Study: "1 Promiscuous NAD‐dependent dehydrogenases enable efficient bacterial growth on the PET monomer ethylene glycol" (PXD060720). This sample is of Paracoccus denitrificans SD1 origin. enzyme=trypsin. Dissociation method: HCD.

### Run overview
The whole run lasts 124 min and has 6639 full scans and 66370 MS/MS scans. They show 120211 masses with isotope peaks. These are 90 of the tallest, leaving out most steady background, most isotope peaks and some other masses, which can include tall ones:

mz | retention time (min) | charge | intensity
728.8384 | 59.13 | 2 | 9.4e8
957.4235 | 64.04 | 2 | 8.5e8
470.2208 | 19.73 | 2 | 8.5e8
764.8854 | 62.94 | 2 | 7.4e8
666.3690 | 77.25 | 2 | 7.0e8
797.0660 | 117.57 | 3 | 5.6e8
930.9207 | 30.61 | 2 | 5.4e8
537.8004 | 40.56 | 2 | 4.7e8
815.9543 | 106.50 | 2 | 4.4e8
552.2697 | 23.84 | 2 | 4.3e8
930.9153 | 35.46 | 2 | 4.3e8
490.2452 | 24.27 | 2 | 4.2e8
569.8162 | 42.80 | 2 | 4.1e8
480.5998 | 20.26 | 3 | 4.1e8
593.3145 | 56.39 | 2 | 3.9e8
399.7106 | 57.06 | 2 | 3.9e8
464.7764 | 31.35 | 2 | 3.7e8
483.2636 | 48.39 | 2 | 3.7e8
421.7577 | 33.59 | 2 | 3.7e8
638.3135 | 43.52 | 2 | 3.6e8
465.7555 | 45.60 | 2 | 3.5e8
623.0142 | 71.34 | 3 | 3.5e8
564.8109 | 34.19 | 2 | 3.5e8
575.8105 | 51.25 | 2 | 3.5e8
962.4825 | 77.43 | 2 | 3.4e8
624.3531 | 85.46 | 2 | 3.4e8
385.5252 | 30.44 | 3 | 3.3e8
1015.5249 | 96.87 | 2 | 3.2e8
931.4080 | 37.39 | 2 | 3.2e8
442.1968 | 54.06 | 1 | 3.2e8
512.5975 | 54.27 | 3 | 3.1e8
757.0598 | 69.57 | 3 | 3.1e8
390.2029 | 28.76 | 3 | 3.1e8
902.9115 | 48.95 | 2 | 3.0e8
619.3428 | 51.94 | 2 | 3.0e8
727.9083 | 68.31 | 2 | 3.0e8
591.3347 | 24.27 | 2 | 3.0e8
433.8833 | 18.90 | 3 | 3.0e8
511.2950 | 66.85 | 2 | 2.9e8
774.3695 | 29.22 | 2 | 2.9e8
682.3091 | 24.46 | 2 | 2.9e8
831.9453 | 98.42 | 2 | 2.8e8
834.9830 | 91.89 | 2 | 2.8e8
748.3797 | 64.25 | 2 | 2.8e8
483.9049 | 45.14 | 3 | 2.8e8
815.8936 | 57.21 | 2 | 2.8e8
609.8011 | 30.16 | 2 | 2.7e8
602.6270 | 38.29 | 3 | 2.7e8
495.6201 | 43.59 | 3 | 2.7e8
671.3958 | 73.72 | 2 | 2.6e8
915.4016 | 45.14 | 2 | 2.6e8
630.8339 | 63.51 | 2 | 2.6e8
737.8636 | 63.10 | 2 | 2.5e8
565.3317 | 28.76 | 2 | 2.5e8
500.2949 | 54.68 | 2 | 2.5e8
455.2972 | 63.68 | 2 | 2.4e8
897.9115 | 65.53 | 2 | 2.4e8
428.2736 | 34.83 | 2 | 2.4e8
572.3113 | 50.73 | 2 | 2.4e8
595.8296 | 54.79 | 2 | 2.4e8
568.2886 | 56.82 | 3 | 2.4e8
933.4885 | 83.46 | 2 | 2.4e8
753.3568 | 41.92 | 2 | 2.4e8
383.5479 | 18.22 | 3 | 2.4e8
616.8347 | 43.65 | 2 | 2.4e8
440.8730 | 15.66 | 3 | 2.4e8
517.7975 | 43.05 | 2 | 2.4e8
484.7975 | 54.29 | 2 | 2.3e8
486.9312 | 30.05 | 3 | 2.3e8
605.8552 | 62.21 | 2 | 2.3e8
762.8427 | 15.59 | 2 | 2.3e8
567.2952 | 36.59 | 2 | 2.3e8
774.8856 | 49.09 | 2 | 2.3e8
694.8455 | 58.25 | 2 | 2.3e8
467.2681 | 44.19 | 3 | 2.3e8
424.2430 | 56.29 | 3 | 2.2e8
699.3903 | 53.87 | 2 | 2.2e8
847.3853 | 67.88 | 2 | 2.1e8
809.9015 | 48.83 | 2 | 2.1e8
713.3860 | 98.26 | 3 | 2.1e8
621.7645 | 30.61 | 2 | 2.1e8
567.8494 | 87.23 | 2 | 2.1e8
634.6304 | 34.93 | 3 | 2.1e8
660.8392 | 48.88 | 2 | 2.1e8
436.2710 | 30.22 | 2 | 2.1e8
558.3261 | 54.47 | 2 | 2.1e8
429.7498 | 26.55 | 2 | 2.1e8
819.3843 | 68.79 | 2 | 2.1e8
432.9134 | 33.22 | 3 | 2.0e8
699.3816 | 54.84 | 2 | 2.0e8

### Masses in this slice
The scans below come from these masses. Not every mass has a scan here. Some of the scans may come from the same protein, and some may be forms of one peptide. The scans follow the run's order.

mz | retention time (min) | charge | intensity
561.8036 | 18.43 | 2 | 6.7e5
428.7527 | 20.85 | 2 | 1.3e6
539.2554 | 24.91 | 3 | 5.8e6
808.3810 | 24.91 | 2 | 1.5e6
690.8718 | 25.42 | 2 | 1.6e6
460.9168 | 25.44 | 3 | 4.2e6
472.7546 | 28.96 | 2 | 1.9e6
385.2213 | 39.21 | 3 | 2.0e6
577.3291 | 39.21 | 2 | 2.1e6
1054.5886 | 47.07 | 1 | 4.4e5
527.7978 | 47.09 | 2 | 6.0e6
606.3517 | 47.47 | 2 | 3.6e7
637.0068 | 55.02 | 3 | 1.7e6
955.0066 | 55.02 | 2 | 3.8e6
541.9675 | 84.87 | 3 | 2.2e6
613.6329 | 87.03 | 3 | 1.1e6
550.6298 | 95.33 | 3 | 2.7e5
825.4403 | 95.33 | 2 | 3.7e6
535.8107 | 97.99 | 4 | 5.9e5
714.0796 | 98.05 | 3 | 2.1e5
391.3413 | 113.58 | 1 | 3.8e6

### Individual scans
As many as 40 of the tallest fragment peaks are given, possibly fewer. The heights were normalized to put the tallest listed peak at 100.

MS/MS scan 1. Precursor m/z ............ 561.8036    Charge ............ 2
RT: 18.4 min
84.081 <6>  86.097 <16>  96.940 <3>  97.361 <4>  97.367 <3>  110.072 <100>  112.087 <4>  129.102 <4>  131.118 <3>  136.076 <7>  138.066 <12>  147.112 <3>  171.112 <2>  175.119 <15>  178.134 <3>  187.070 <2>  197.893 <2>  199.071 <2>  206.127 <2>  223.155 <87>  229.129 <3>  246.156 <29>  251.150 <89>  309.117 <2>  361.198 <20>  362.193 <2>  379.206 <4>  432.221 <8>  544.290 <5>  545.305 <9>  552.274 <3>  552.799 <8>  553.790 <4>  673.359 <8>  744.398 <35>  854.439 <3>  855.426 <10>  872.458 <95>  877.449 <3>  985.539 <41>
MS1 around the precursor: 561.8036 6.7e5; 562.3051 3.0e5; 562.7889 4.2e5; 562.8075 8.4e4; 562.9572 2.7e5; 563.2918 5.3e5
Shortlist:
  HLQAQLGEAR (almost certain, 99%)
Matched peaks:
| m/z | ion |
|---|---|
| 175.119 | y1 +R |
| 246.156 | y2 +A |
| 432.221 | y4 +GE |
| 545.305 | y5 +L |
| 673.359 | y6 +Q |
| 744.398 | y7 +A |
| 872.458 | y8 +Q |
| 985.539 | y9 +L |
| 251.150 | b2 +HL |
| 379.206 | b3 +Q |
| 877.449 | b8 |
| 229.129 | y2-NH3 |
| 854.439 | y8-H2O |
| 855.426 | y8-NH3 |
| 361.198 | b3-H2O |
| 223.155 | a2 |
| 552.799 | precursor-H2O^2+ |
| 171.112 | LG internal |
| 187.070 | GE internal |
| 86.097 | L/I immonium |
| 110.072 | H immonium |
| 112.087 | R-NH3 immonium |

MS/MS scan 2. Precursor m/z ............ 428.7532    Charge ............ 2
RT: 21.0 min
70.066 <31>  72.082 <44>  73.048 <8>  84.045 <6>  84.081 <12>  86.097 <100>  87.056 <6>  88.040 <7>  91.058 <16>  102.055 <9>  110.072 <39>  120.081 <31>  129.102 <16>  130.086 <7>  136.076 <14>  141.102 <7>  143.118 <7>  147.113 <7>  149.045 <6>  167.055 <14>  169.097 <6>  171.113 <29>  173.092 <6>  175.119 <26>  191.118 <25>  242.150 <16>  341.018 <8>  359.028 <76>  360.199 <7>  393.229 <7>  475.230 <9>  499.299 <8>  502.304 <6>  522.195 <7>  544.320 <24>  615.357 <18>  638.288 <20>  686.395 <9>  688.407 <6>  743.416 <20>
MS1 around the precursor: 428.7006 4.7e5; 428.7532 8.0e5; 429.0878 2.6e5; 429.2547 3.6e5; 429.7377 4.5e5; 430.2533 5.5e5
Shortlist:
  LGAAGALQR (almost certain, 99%)
Matched peaks:
| m/z | ion |
|---|---|
| 175.119 | y1 +R |
| 544.320 | y5 |
| 615.357 | y6 +A |
| 686.395 | y7 +A |
| 743.416 | y8 +G |
| 171.113 | b2 +LG |
| 242.150 | b3 +A |
| 143.118 | a2 |
| 84.045 | Q-NH3 immonium |
| 86.097 | L/I immonium |

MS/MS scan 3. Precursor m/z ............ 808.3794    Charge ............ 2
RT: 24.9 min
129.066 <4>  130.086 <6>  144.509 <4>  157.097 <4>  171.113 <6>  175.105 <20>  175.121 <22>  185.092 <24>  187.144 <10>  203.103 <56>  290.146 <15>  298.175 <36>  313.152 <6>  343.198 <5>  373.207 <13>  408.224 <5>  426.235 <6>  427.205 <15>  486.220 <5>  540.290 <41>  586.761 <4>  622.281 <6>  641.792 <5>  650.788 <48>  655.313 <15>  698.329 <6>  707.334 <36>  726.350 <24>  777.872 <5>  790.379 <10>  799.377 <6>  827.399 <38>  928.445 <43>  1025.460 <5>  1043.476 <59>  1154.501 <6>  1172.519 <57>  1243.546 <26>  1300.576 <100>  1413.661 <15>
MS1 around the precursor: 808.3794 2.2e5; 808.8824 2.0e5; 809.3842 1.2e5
Shortlist:
  TTIGAEDTTADLHDR (almost certain, 99%)
Matched peaks:
| m/z | ion |
|---|---|
| 175.121 | y1 +R |
| 290.146 | y2 +D |
| 427.205 | y3 +H |
| 540.290 | y4 +L |
| 655.313 | y5 +D |
| 726.350 | y6 +A |
| 827.399 | y7 +T |
| 928.445 | y8 +T |
| 1043.476 | y9 +D |
| 1172.519 | y10 +E |
| 586.761 | y10^2+ |
| 1243.546 | y11 +A |
| 622.281 | y11^2+ |
| 1300.576 | y12 +G |
| 650.788 | y12^2+ |
| 1413.661 | y13 +I |
| 707.334 | y13^2+ |
| 203.103 | b2 +TT |
| 373.207 | b4 +IG |
| 1025.460 | y9-H2O |
| 1154.501 | y10-H2O |
| 641.792 | y12-H2O^2+ |
| 698.329 | y13-H2O^2+ |
| 185.092 | b2-H2O |
| 298.175 | b3-H2O |
| 426.235 | b5-H2O |
| 175.105 | a2 |
| 799.377 | precursor-H2O^2+ |
| 129.066 | GA internal |
| 171.113 | IG internal |
| 343.198 | TIGA internal |

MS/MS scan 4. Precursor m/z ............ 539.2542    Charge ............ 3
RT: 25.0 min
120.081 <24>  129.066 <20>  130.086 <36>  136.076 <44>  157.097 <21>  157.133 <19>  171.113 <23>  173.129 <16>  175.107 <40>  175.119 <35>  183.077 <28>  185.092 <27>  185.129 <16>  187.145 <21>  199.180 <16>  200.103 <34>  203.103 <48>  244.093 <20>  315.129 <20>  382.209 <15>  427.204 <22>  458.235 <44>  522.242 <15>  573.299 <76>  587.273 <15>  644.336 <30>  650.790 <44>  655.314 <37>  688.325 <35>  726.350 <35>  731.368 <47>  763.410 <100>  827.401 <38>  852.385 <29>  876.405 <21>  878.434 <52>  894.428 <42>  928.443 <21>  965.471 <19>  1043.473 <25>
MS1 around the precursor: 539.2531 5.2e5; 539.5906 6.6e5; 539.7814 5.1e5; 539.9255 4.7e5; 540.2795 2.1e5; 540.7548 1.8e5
Same neutral mass as scan 3, at another charge and at about the same time. Shared peaks include scan 3's y1, y3, y5, y6, y7, y8, y9 and y12^2+.
Shortlist:
  TTIGAEDTTADLHDR (almost certain, 99%)
Matched peaks:
| m/z | ion |
|---|---|
| 175.119 | y1 +R |
| 427.204 | y3 +HD |
| 655.314 | y5 +DL |
| 726.350 | y6 +A |
| 827.401 | y7 +T |
| 928.443 | y8 +T |
| 1043.473 | y9 +D |
| 522.242 | y9^2+ |
| 650.790 | y12^2+ +GAE |
| 203.103 | b2 +TT |
| 185.092 | b2-H2O |
| 175.107 | a2 |

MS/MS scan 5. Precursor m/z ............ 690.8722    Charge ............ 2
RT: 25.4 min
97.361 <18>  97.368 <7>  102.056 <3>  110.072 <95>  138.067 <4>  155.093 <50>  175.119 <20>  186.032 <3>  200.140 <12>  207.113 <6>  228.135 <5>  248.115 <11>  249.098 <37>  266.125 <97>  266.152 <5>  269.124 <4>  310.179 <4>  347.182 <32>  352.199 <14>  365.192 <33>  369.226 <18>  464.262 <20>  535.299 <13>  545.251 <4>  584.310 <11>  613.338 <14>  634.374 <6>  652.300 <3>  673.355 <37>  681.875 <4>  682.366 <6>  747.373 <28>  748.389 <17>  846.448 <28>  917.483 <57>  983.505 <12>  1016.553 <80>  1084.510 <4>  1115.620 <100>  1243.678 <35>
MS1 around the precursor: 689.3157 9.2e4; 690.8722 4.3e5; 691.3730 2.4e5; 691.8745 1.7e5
Shortlist:
  HQVVAVYSQPPR (almost certain, 99%)
Matched peaks:
| m/z | ion |
|---|---|
| 175.119 | y1 +R |
| 369.226 | y3 +PP |
| 584.310 | y5 +SQ |
| 747.373 | y6 +Y |
| 846.448 | y7 +V |
| 917.483 | y8 +A |
| 1016.553 | y9 +V |
| 1115.620 | y10 +V |
| 1243.678 | y11 +Q |
| 266.125 | b2 +HQ |
| 365.192 | b3 +V |
| 464.262 | b4 +V |
| 535.299 | b5 +A |
| 352.199 | y3-NH3 |
| 613.338 | y11-H2O^2+ |
| 248.115 | b2-H2O |
| 249.098 | b2-NH3 |
| 347.182 | b3-H2O |
| 682.366 | precursor-NH3^2+ |
| 200.140 | QV-CO internal |
| 228.135 | QV internal |
| 110.072 | H immonium |

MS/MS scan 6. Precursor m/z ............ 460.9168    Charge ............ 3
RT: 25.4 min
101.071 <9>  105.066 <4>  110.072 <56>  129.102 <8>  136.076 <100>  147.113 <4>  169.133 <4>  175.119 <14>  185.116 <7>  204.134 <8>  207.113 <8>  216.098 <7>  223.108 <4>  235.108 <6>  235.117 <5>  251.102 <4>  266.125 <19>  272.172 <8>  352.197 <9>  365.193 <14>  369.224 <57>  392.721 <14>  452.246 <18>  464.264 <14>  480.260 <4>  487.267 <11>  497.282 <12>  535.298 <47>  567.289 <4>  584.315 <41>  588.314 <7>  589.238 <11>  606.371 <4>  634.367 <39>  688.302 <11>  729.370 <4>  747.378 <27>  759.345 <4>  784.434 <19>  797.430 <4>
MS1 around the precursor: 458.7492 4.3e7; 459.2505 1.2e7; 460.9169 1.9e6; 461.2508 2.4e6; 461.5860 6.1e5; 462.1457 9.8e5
Same neutral mass as scan 5, in a different charge state and at about the same time. The peaks in common include that scan's b2, b3, b4, b5, y1, y3, y5 and y6.
Shortlist:
  HQVVAVYSQPPR (almost certain, 99%)
Matched peaks:
| m/z | ion |
|---|---|
| 175.119 | y1 +R |
| 272.172 | y2 +P |
| 369.224 | y3 +P |
| 185.116 | y3^2+ |
| 497.282 | y4 +Q |
| 584.315 | y5 +S |
| 747.378 | y6 +Y |
| 266.125 | b2 +HQ |
| 365.193 | b3 +V |
| 464.264 | b4 +V |
| 535.298 | b5 +A |
| 634.367 | b6 +V |
| 797.430 | b7 +Y |
| 352.197 | y3-NH3 |
| 480.260 | y4-NH3 |
| 567.289 | y5-NH3 |
| 729.370 | y6-H2O |
| 606.371 | a6 |
| 216.098 | SQ internal |
| 223.108 | YS-CO internal |
| 251.102 | YS internal |
| 101.071 | Q immonium |
| 110.072 | H immonium |
| 136.076 | Y immonium |

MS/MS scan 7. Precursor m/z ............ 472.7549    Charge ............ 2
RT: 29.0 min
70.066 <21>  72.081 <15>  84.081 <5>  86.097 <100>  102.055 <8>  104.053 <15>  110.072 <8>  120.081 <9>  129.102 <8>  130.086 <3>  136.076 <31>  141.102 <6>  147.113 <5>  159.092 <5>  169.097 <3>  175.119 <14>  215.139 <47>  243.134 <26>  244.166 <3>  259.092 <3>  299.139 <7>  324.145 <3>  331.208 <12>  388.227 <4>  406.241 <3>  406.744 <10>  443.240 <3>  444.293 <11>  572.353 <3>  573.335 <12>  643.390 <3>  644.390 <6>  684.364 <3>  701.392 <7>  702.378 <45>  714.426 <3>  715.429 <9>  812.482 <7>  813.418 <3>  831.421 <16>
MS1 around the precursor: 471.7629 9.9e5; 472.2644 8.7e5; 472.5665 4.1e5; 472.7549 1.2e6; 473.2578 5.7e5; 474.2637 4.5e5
Shortlist:
  LEEELGVR (almost certain, 99%)
Matched peaks:
| m/z | ion |
|---|---|
| 175.119 | y1 +R |
| 331.208 | y3 +GV |
| 444.293 | y4 +L |
| 573.335 | y5 +E |
| 702.378 | y6 +E |
| 831.421 | y7 +E |
| 243.134 | b2 +LE |
| 684.364 | y6-H2O |
| 813.418 | y7-H2O |
| 215.139 | a2 |
| 259.092 | EE internal |
| 72.081 | V immonium |
| 86.097 | L/I immonium |
| 102.055 | E immonium |

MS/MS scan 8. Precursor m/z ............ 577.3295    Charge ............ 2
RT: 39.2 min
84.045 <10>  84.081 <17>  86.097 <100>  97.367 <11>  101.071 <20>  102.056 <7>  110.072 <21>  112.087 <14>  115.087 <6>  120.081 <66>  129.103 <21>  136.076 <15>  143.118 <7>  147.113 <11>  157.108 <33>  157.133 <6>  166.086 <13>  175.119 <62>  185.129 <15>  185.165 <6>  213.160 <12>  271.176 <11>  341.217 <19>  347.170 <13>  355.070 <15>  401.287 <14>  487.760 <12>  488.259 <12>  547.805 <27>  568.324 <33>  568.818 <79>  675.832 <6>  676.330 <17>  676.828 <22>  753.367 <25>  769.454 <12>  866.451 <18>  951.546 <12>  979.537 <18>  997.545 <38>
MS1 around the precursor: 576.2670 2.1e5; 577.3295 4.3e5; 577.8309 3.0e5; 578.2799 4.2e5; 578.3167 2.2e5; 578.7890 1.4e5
Shortlist:
  RPMPAAEILR (almost certain, 99%)
Matched peaks:
| m/z | ion |
|---|---|
| 175.119 | y1 +R |
| 401.287 | y3 +IL |
| 769.454 | y7 |
| 997.545 | y9 +PM |
| 753.367 | b7 |
| 866.451 | b8 +I |
| 979.537 | b9 +L |
| 157.108 | y1-H2O |
| 271.176 | y2-NH3 |
| 951.546 | a9 |
| 568.324 | precursor-H2O^2+ |
| 568.818 | precursor-NH3^2+ |
| 84.045 | E-H2O immonium |
| 86.097 | L/I immonium |
| 102.056 | E immonium |
| 112.087 | R-NH3 immonium |

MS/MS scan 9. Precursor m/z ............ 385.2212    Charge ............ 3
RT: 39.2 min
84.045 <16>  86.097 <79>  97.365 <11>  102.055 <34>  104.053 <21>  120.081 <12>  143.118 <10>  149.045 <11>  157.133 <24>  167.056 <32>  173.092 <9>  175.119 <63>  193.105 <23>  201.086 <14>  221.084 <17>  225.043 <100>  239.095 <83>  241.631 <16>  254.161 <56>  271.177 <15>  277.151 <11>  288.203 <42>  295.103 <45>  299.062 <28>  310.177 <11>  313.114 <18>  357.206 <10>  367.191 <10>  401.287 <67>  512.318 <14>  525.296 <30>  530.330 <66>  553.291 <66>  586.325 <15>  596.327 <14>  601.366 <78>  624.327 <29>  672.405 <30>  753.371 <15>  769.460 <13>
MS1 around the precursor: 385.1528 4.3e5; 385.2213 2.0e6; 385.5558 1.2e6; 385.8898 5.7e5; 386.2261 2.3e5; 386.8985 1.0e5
Same neutral mass as scan 8, at another charge and at about the same time. Recurring here: that scan's b7, y1, y3 and y7.
Shortlist:
  RPMPAAEILR (almost certain, 99%)
Matched peaks:
| m/z | ion |
|---|---|
| 175.119 | y1 +R |
| 288.203 | y2 +L |
| 401.287 | y3 +I |
| 530.330 | y4 +E |
| 601.366 | y5 +A |
| 672.405 | y6 +A |
| 769.460 | y7 +P |
| 254.161 | b2 +RP |
| 193.105 | b3^2+ +M |
| 241.631 | b4^2+ +P |
| 553.291 | b5 +A |
| 277.151 | b5^2+ |
| 624.327 | b6 +A |
| 753.371 | b7 +E |
| 271.177 | y2-NH3 |
| 512.318 | y4-H2O |
| 367.191 | b3-H2O |
| 357.206 | a3 |
| 525.296 | a5 |
| 173.092 | AE-CO internal |
| 201.086 | AE internal |
| 84.045 | E-H2O immonium |
| 86.097 | L/I immonium |
| 102.055 | E immonium |
| 104.053 | M immonium |

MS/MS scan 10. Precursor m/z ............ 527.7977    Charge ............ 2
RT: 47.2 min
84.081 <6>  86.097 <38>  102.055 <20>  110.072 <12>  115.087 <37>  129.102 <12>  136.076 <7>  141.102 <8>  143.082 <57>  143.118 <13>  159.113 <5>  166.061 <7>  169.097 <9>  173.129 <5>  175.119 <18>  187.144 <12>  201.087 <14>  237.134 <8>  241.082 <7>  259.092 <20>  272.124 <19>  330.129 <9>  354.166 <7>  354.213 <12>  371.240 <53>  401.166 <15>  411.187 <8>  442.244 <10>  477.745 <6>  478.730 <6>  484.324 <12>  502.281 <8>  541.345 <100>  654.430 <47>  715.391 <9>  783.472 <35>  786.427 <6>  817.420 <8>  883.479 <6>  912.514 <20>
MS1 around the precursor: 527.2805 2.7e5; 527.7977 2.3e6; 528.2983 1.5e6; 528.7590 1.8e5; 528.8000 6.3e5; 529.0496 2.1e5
Shortlist:
  AAEELGLPVR (almost certain, 99%)
Matched peaks:
| m/z | ion |
|---|---|
| 175.119 | y1 +R |
| 371.240 | y3 +PV |
| 484.324 | y4 +L |
| 541.345 | y5 +G |
| 654.430 | y6 +L |
| 783.472 | y7 +E |
| 912.514 | y8 +E |
| 143.082 | b2 +AA |
| 272.124 | b3 +E |
| 401.166 | b4 +E |
| 354.213 | y3-NH3 |
| 115.087 | a2 |
| 201.087 | AE internal |
| 241.082 | EE-H2O internal |
| 259.092 | EE internal |
| 330.129 | AEE internal |
| 86.097 | L/I immonium |
| 102.055 | E immonium |

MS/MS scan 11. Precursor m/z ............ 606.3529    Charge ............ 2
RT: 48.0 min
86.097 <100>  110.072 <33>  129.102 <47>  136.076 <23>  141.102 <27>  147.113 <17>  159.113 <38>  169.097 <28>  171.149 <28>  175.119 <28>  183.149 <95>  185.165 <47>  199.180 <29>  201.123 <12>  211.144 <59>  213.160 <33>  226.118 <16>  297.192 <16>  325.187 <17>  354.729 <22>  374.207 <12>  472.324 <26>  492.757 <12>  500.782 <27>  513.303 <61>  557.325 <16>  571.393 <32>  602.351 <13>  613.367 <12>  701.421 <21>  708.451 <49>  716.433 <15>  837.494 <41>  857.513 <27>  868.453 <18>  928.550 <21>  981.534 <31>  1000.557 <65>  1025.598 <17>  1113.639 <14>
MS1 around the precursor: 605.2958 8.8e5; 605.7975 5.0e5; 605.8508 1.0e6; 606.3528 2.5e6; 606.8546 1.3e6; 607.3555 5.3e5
Shortlist:
  SVPAGVVVDQIK (almost certain, 98%)
Matched peaks:
| m/z | ion |
|---|---|
| 147.113 | y1 +K |
| 602.351 | y5 |
| 701.421 | y6 +V |
| 857.513 | y8 +GV |
| 928.550 | y9 +A |
| 1025.598 | y10 +P |
| 513.303 | y10^2+ |
| 129.102 | y1-H2O |
| 169.097 | b2-H2O |
| 159.113 | a2 |
| 226.118 | PAG internal |
| 325.187 | VPAG internal |
| 86.097 | L/I immonium |
Likely also present: PLYEHVLIAR/2 at m/z 605.85, with y1 175.119, b2 211.144, b3 374.207, y4 472.324, y5 571.393, y6 708.451, y7 837.494, y8 1000.557, y9 1113.639

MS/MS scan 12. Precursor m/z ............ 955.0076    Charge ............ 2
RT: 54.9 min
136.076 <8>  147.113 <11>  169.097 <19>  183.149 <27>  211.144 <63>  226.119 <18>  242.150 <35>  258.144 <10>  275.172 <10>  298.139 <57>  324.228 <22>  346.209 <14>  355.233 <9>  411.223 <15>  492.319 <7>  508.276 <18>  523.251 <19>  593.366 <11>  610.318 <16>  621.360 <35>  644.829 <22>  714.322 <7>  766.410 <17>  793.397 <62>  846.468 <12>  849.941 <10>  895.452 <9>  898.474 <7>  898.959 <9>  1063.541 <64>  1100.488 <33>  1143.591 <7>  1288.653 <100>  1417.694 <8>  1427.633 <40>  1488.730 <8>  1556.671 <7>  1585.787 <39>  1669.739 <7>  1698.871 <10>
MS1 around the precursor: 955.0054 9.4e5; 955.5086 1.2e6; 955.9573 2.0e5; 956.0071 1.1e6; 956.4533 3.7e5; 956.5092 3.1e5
Shortlist:
  LPLPAEPQPAEGVTYAQK (almost certain, 99%)
Matched peaks:
| m/z | ion |
|---|---|
| 147.113 | y1 +K |
| 275.172 | y2 +Q |
| 346.209 | y3 +A |
| 610.318 | y5 +TY |
| 766.410 | y7 +GV |
| 895.452 | y8 +E |
| 1063.541 | y10 +PA |
| 1288.653 | y12 +PQ |
| 644.829 | y12^2+ |
| 1417.694 | y13 +E |
| 1488.730 | y14 +A |
| 1585.787 | y15 +P |
| 793.397 | y15^2+ |
| 1698.871 | y16 +L |
| 849.941 | y16^2+ |
| 898.474 | y17^2+ +P |
| 211.144 | b2 +LP |
| 324.228 | b3 +L |
| 492.319 | b5 +PA |
| 621.360 | b6 +E |
| 846.468 | b8 +PQ |
| 258.144 | y2-NH3 |
| 183.149 | a2 |
| 593.366 | a6 |
| 169.097 | PA internal |
| 226.119 | PQ internal |
| 298.139 | PAE internal |
| 411.223 | LPAE internal |
| 508.276 | PLPAE internal |
| 523.251 | PAEPQ internal |
| 136.076 | Y immonium |
Likely also present: LQIEPTEPGEGYSFESK/2 at m/z 955.95, with b2 242.150, b3 355.233, y10 1100.488, y13 1427.633, y14 1556.671

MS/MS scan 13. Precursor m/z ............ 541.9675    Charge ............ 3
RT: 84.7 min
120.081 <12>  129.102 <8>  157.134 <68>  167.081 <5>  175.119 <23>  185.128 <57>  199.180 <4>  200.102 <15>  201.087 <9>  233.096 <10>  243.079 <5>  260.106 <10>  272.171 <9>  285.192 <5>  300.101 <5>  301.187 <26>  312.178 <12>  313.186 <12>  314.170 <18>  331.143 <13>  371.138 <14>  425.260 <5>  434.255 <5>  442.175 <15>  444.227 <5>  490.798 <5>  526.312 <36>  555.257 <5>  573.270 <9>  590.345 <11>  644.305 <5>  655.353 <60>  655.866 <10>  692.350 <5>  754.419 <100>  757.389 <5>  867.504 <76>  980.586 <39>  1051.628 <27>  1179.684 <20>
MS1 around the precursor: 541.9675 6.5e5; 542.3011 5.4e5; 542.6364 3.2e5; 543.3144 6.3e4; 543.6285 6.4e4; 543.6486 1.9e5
Shortlist:
  LAEMGAALIVETLHR (almost certain, 99%)
Matched peaks:
| m/z | ion |
|---|---|
| 175.119 | y1 +R |
| 312.178 | y2 +H |
| 425.260 | y3 +L |
| 526.312 | y4 +T |
| 655.353 | y5 +E |
| 754.419 | y6 +V |
| 867.504 | y7 +I |
| 434.255 | y7^2+ |
| 980.586 | y8 +L |
| 490.798 | y8^2+ |
| 1051.628 | y9 +A |
| 1179.684 | y11 +GA |
| 590.345 | y11^2+ |
| 655.866 | y12^2+ +M |
| 185.128 | b2 +LA |
| 314.170 | b3 +E |
| 573.270 | b6 +MGA |
| 644.305 | b7 +A |
| 757.389 | b8 +L |
| 555.257 | b6-H2O |
| 157.134 | a2 |
| 200.102 | GAA internal |
| 201.087 | AE internal |
| 260.106 | MGA internal |
| 313.186 | GAAL internal |
| 331.143 | MGAA internal |

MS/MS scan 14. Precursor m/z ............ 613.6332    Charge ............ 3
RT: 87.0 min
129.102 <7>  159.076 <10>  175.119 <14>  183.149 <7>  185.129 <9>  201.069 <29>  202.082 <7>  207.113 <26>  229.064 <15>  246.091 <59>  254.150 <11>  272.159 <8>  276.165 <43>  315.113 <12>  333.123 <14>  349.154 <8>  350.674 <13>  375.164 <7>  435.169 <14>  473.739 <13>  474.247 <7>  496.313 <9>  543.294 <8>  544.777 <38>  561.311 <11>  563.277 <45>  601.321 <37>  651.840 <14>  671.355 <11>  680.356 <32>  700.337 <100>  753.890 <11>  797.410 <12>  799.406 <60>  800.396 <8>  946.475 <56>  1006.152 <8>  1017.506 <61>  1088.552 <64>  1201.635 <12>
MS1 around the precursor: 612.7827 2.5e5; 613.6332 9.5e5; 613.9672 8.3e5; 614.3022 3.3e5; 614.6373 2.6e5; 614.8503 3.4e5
Shortlist:
  MNSFGTLAAFVHSAETR (almost certain, 99%)
Matched peaks:
| m/z | ion |
|---|---|
| 175.119 | y1 +R |
| 276.165 | y2 +T |
| 563.277 | y5 +SAE |
| 700.337 | y6 +H |
| 350.674 | y6^2+ |
| 799.406 | y7 +V |
| 946.475 | y8 +F |
| 473.739 | y8^2+ |
| 1017.506 | y9 +A |
| 1088.552 | y10 +A |
| 544.777 | y10^2+ |
| 1201.635 | y11 +L |
| 601.321 | y11^2+ |
| 651.840 | y12^2+ +T |
| 680.356 | y13^2+ +G |
| 753.890 | y14^2+ +F |
| 797.410 | y15^2+ +S |
| 246.091 | b2 +MN |
| 333.123 | b3 +S |
| 671.355 | y13-H2O^2+ |
| 229.064 | b2-NH3 |
| 315.113 | b3-H2O |
| 159.076 | GT internal |
| 185.129 | LA internal |
| 202.082 | NS internal |
| 254.150 | GTL-H2O internal |
| 272.159 | GTL internal |

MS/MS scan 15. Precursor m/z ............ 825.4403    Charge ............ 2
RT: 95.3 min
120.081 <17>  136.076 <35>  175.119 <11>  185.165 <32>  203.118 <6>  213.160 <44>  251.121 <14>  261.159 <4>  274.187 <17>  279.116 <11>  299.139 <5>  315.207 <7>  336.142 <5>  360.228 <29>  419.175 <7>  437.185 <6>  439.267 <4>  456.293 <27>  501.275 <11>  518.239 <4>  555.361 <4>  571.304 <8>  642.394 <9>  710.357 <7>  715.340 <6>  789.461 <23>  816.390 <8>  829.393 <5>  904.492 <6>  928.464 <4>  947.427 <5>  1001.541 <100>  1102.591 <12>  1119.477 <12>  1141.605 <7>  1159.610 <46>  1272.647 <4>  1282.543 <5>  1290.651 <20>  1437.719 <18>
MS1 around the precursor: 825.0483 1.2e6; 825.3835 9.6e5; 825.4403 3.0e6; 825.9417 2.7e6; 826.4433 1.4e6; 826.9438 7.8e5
Shortlist:
  VIFMGTPDFSVPALR (almost certain, 99%)
Matched peaks:
| m/z | ion |
|---|---|
| 175.119 | y1 +R |
| 456.293 | y4 +PAL |
| 555.361 | y5 +V |
| 642.394 | y6 +S |
| 789.461 | y7 +F |
| 904.492 | y8 +D |
| 1001.541 | y9 +P |
| 501.275 | y9^2+ |
| 1102.591 | y10 +T |
| 1159.610 | y11 +G |
| 1290.651 | y12 +M |
| 1437.719 | y13 +F |
| 213.160 | b2 +VI |
| 360.228 | b3 +F |
| 439.267 | y4-NH3 |
| 1141.605 | y11-H2O |
| 571.304 | y11-H2O^2+ |
| 1272.647 | y12-H2O |
| 710.357 | y13-H2O^2+ |
| 185.165 | a2 |
| 251.121 | FM-CO internal |
| 261.159 | IF internal |
| 279.116 | FM internal |
| 437.185 | FMGT internal |
| 120.081 | F immonium |
Likely also present: VTEGVVDEVVYYGDMTYYDVR/3 at m/z 824.71, with y2 274.187, y5 715.340, y6 816.390, b8 829.393, b9 928.464, y7 947.427, y9 1119.477, y10 1282.543

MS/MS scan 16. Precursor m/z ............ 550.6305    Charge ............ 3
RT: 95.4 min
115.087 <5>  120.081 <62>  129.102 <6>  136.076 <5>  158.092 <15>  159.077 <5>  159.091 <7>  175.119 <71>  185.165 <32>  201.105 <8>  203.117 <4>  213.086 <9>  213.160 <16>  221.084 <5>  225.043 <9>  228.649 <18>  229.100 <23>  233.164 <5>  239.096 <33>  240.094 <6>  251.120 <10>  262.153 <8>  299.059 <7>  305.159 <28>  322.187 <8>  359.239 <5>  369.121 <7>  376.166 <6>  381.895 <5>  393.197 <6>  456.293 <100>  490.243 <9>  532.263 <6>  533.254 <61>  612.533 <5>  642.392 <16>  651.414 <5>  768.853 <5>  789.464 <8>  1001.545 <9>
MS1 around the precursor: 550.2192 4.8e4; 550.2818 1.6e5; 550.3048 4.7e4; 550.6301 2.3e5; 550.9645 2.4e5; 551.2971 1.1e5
The same neutral mass as scan 15, at another charge and at about the same time. Shared peaks include that scan's b2, y1, y4, y6, y7 and y9.
Shortlist:
  VIFMGTPDFSVPALR (almost certain, 99%)
Matched peaks:
| m/z | ion |
|---|---|
| 175.119 | y1 +R |
| 359.239 | y3 +AL |
| 456.293 | y4 +P |
| 228.649 | y4^2+ |
| 642.392 | y6 +SV |
| 789.464 | y7 +F |
| 1001.545 | y9 +PD |
| 213.160 | b2 +VI |
| 158.092 | y1-NH3 |
| 185.165 | a2 |
| 159.077 | GT internal |
| 213.086 | PD internal |
| 120.081 | F immonium |

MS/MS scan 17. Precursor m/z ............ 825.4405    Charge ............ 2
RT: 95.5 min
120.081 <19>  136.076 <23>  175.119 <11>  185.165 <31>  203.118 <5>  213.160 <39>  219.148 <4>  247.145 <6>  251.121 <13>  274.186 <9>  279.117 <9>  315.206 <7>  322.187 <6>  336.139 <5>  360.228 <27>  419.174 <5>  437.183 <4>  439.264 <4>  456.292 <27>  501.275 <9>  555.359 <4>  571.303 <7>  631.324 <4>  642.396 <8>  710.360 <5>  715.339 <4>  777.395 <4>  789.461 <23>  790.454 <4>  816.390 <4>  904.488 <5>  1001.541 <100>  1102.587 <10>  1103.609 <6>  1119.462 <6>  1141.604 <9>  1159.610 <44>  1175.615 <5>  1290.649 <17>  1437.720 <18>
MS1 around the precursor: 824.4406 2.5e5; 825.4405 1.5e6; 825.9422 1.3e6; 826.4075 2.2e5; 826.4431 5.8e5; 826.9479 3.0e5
The same precursor as scan 15 and at about the same time. The peaks in common include scan 15's y7, y8, y9, y9^2+, y10, y11, y12 and y13.
Shortlist:
  VIFMGTPDFSVPALR (almost certain, 99%)
Matched peaks:
| m/z | ion |
|---|---|
| 175.119 | y1 +R |
| 456.292 | y4 +PAL |
| 555.359 | y5 +V |
| 642.396 | y6 +S |
| 789.461 | y7 +F |
| 904.488 | y8 +D |
| 1001.541 | y9 +P |
| 501.275 | y9^2+ |
| 1102.587 | y10 +T |
| 1159.610 | y11 +G |
| 1290.649 | y12 +M |
| 1437.720 | y13 +F |
| 213.160 | b2 +VI |
| 360.228 | b3 +F |
| 439.264 | y4-NH3 |
| 1141.604 | y11-H2O |
| 571.303 | y11-H2O^2+ |
| 710.360 | y13-H2O^2+ |
| 631.324 | b6-H2O |
| 185.165 | a2 |
| 251.121 | FM-CO internal |
| 279.117 | FM internal |
| 336.139 | FMG internal |
| 437.183 | FMGT internal |
| 120.081 | F immonium |

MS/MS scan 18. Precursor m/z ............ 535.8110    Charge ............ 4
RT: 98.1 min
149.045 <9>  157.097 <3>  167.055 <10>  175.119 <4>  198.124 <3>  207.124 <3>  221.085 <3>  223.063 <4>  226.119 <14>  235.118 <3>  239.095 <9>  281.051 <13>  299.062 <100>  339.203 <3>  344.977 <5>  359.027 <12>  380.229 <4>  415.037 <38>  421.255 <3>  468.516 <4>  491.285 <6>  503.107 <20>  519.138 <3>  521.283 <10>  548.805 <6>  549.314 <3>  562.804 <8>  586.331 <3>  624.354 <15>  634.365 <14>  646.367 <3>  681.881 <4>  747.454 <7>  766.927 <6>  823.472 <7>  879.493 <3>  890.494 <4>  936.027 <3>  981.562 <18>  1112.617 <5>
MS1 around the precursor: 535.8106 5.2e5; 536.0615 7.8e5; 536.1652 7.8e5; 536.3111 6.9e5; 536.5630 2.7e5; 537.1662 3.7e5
Shortlist:
  VGLPQIGIHLMPHLIAFQR (almost certain, 99%)
Matched peaks:
| m/z | ion |
|---|---|
| 175.119 | y1 +R |
| 521.283 | y4 +AFQ |
| 634.365 | y5 +I |
| 747.454 | y6 +L |
| 981.562 | y8 +PH |
| 491.285 | y8^2+ |
| 681.881 | y11^2+ +HLM |
| 766.927 | y13^2+ +GI |
| 823.472 | y14^2+ +I |
| 549.314 | y14^3+ |
| 936.027 | y16^2+ +PQ |
| 624.354 | y16^3+ |
| 468.516 | y16^4+ |
| 157.097 | b2 +VG |
| 339.203 | LPQ internal |
| 421.255 | IGIH internal |
| 646.367 | PQIGIH internal |

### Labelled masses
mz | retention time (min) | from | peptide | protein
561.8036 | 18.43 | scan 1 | HLQAQLGEAR | MiaB-like tRNA modifying enzyme (A1AZ16)
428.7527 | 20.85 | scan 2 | LGAAGALQR | Transcriptional regulator, LysR family (A1AYK1)
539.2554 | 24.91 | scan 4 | TTIGAEDTTADLHDR | fmt
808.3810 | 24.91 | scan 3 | TTIGAEDTTADLHDR | fmt
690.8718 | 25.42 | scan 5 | HQVVAVYSQPPR | fmt
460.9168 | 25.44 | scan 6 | HQVVAVYSQPPR | fmt
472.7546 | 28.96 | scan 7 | LEEELGVR | Transcriptional regulator, LysR family (A1AYK1)
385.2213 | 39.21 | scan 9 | RPMPAAEILR | fmt
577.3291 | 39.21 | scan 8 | RPMPAAEILR | fmt
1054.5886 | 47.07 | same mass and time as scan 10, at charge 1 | AAEELGLPVR | fmt
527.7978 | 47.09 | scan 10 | AAEELGLPVR | fmt
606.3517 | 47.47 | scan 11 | SVPAGVVVDQIK | MiaB-like tRNA modifying enzyme (A1AZ16)
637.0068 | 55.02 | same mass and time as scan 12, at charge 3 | LPLPAEPQPAEGVTYAQK | fmt
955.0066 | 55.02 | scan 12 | LPLPAEPQPAEGVTYAQK | fmt
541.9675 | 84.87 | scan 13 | LAEMGAALIVETLHR | fmt
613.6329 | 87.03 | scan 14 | MNSFGTLAAFVHSAETR | Transcriptional regulator, LysR family (A1AYK1)
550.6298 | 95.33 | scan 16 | VIFMGTPDFSVPALR | fmt
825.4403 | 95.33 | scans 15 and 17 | VIFMGTPDFSVPALR | fmt
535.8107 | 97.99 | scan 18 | VGLPQIGIHLMPHLIAFQR | Transcriptional regulator, LysR family (A1AYK1)
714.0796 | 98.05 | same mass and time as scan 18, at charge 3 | VGLPQIGIHLMPHLIAFQR | Transcriptional regulator, LysR family (A1AYK1)
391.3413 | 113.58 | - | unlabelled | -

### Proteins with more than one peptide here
- Scans 1 and 11: 2 peptides of MiaB-like tRNA modifying enzyme (Pden_0396, A1AZ16). These scans cover residues 168-179 and 367-376 of its 420 residues.
- Scans 2, 7, 14 and 18: 4 peptides of Transcriptional regulator, LysR family (Pden_0231, A1AYK1). These scans cover residues 1-17, 40-47, 96-114 and 292-300 of its 300 residues.
- Scans 3, 4, 5, 6, 8, 9, 10, 12, 13, 15, 16 and 17: 7 peptides of Methionyl-tRNA formyltransferase (fmt, A1AZR0). These scans cover residues 3-17, 23-34, 50-59, 152-199 and 279-288 of its 297 residues.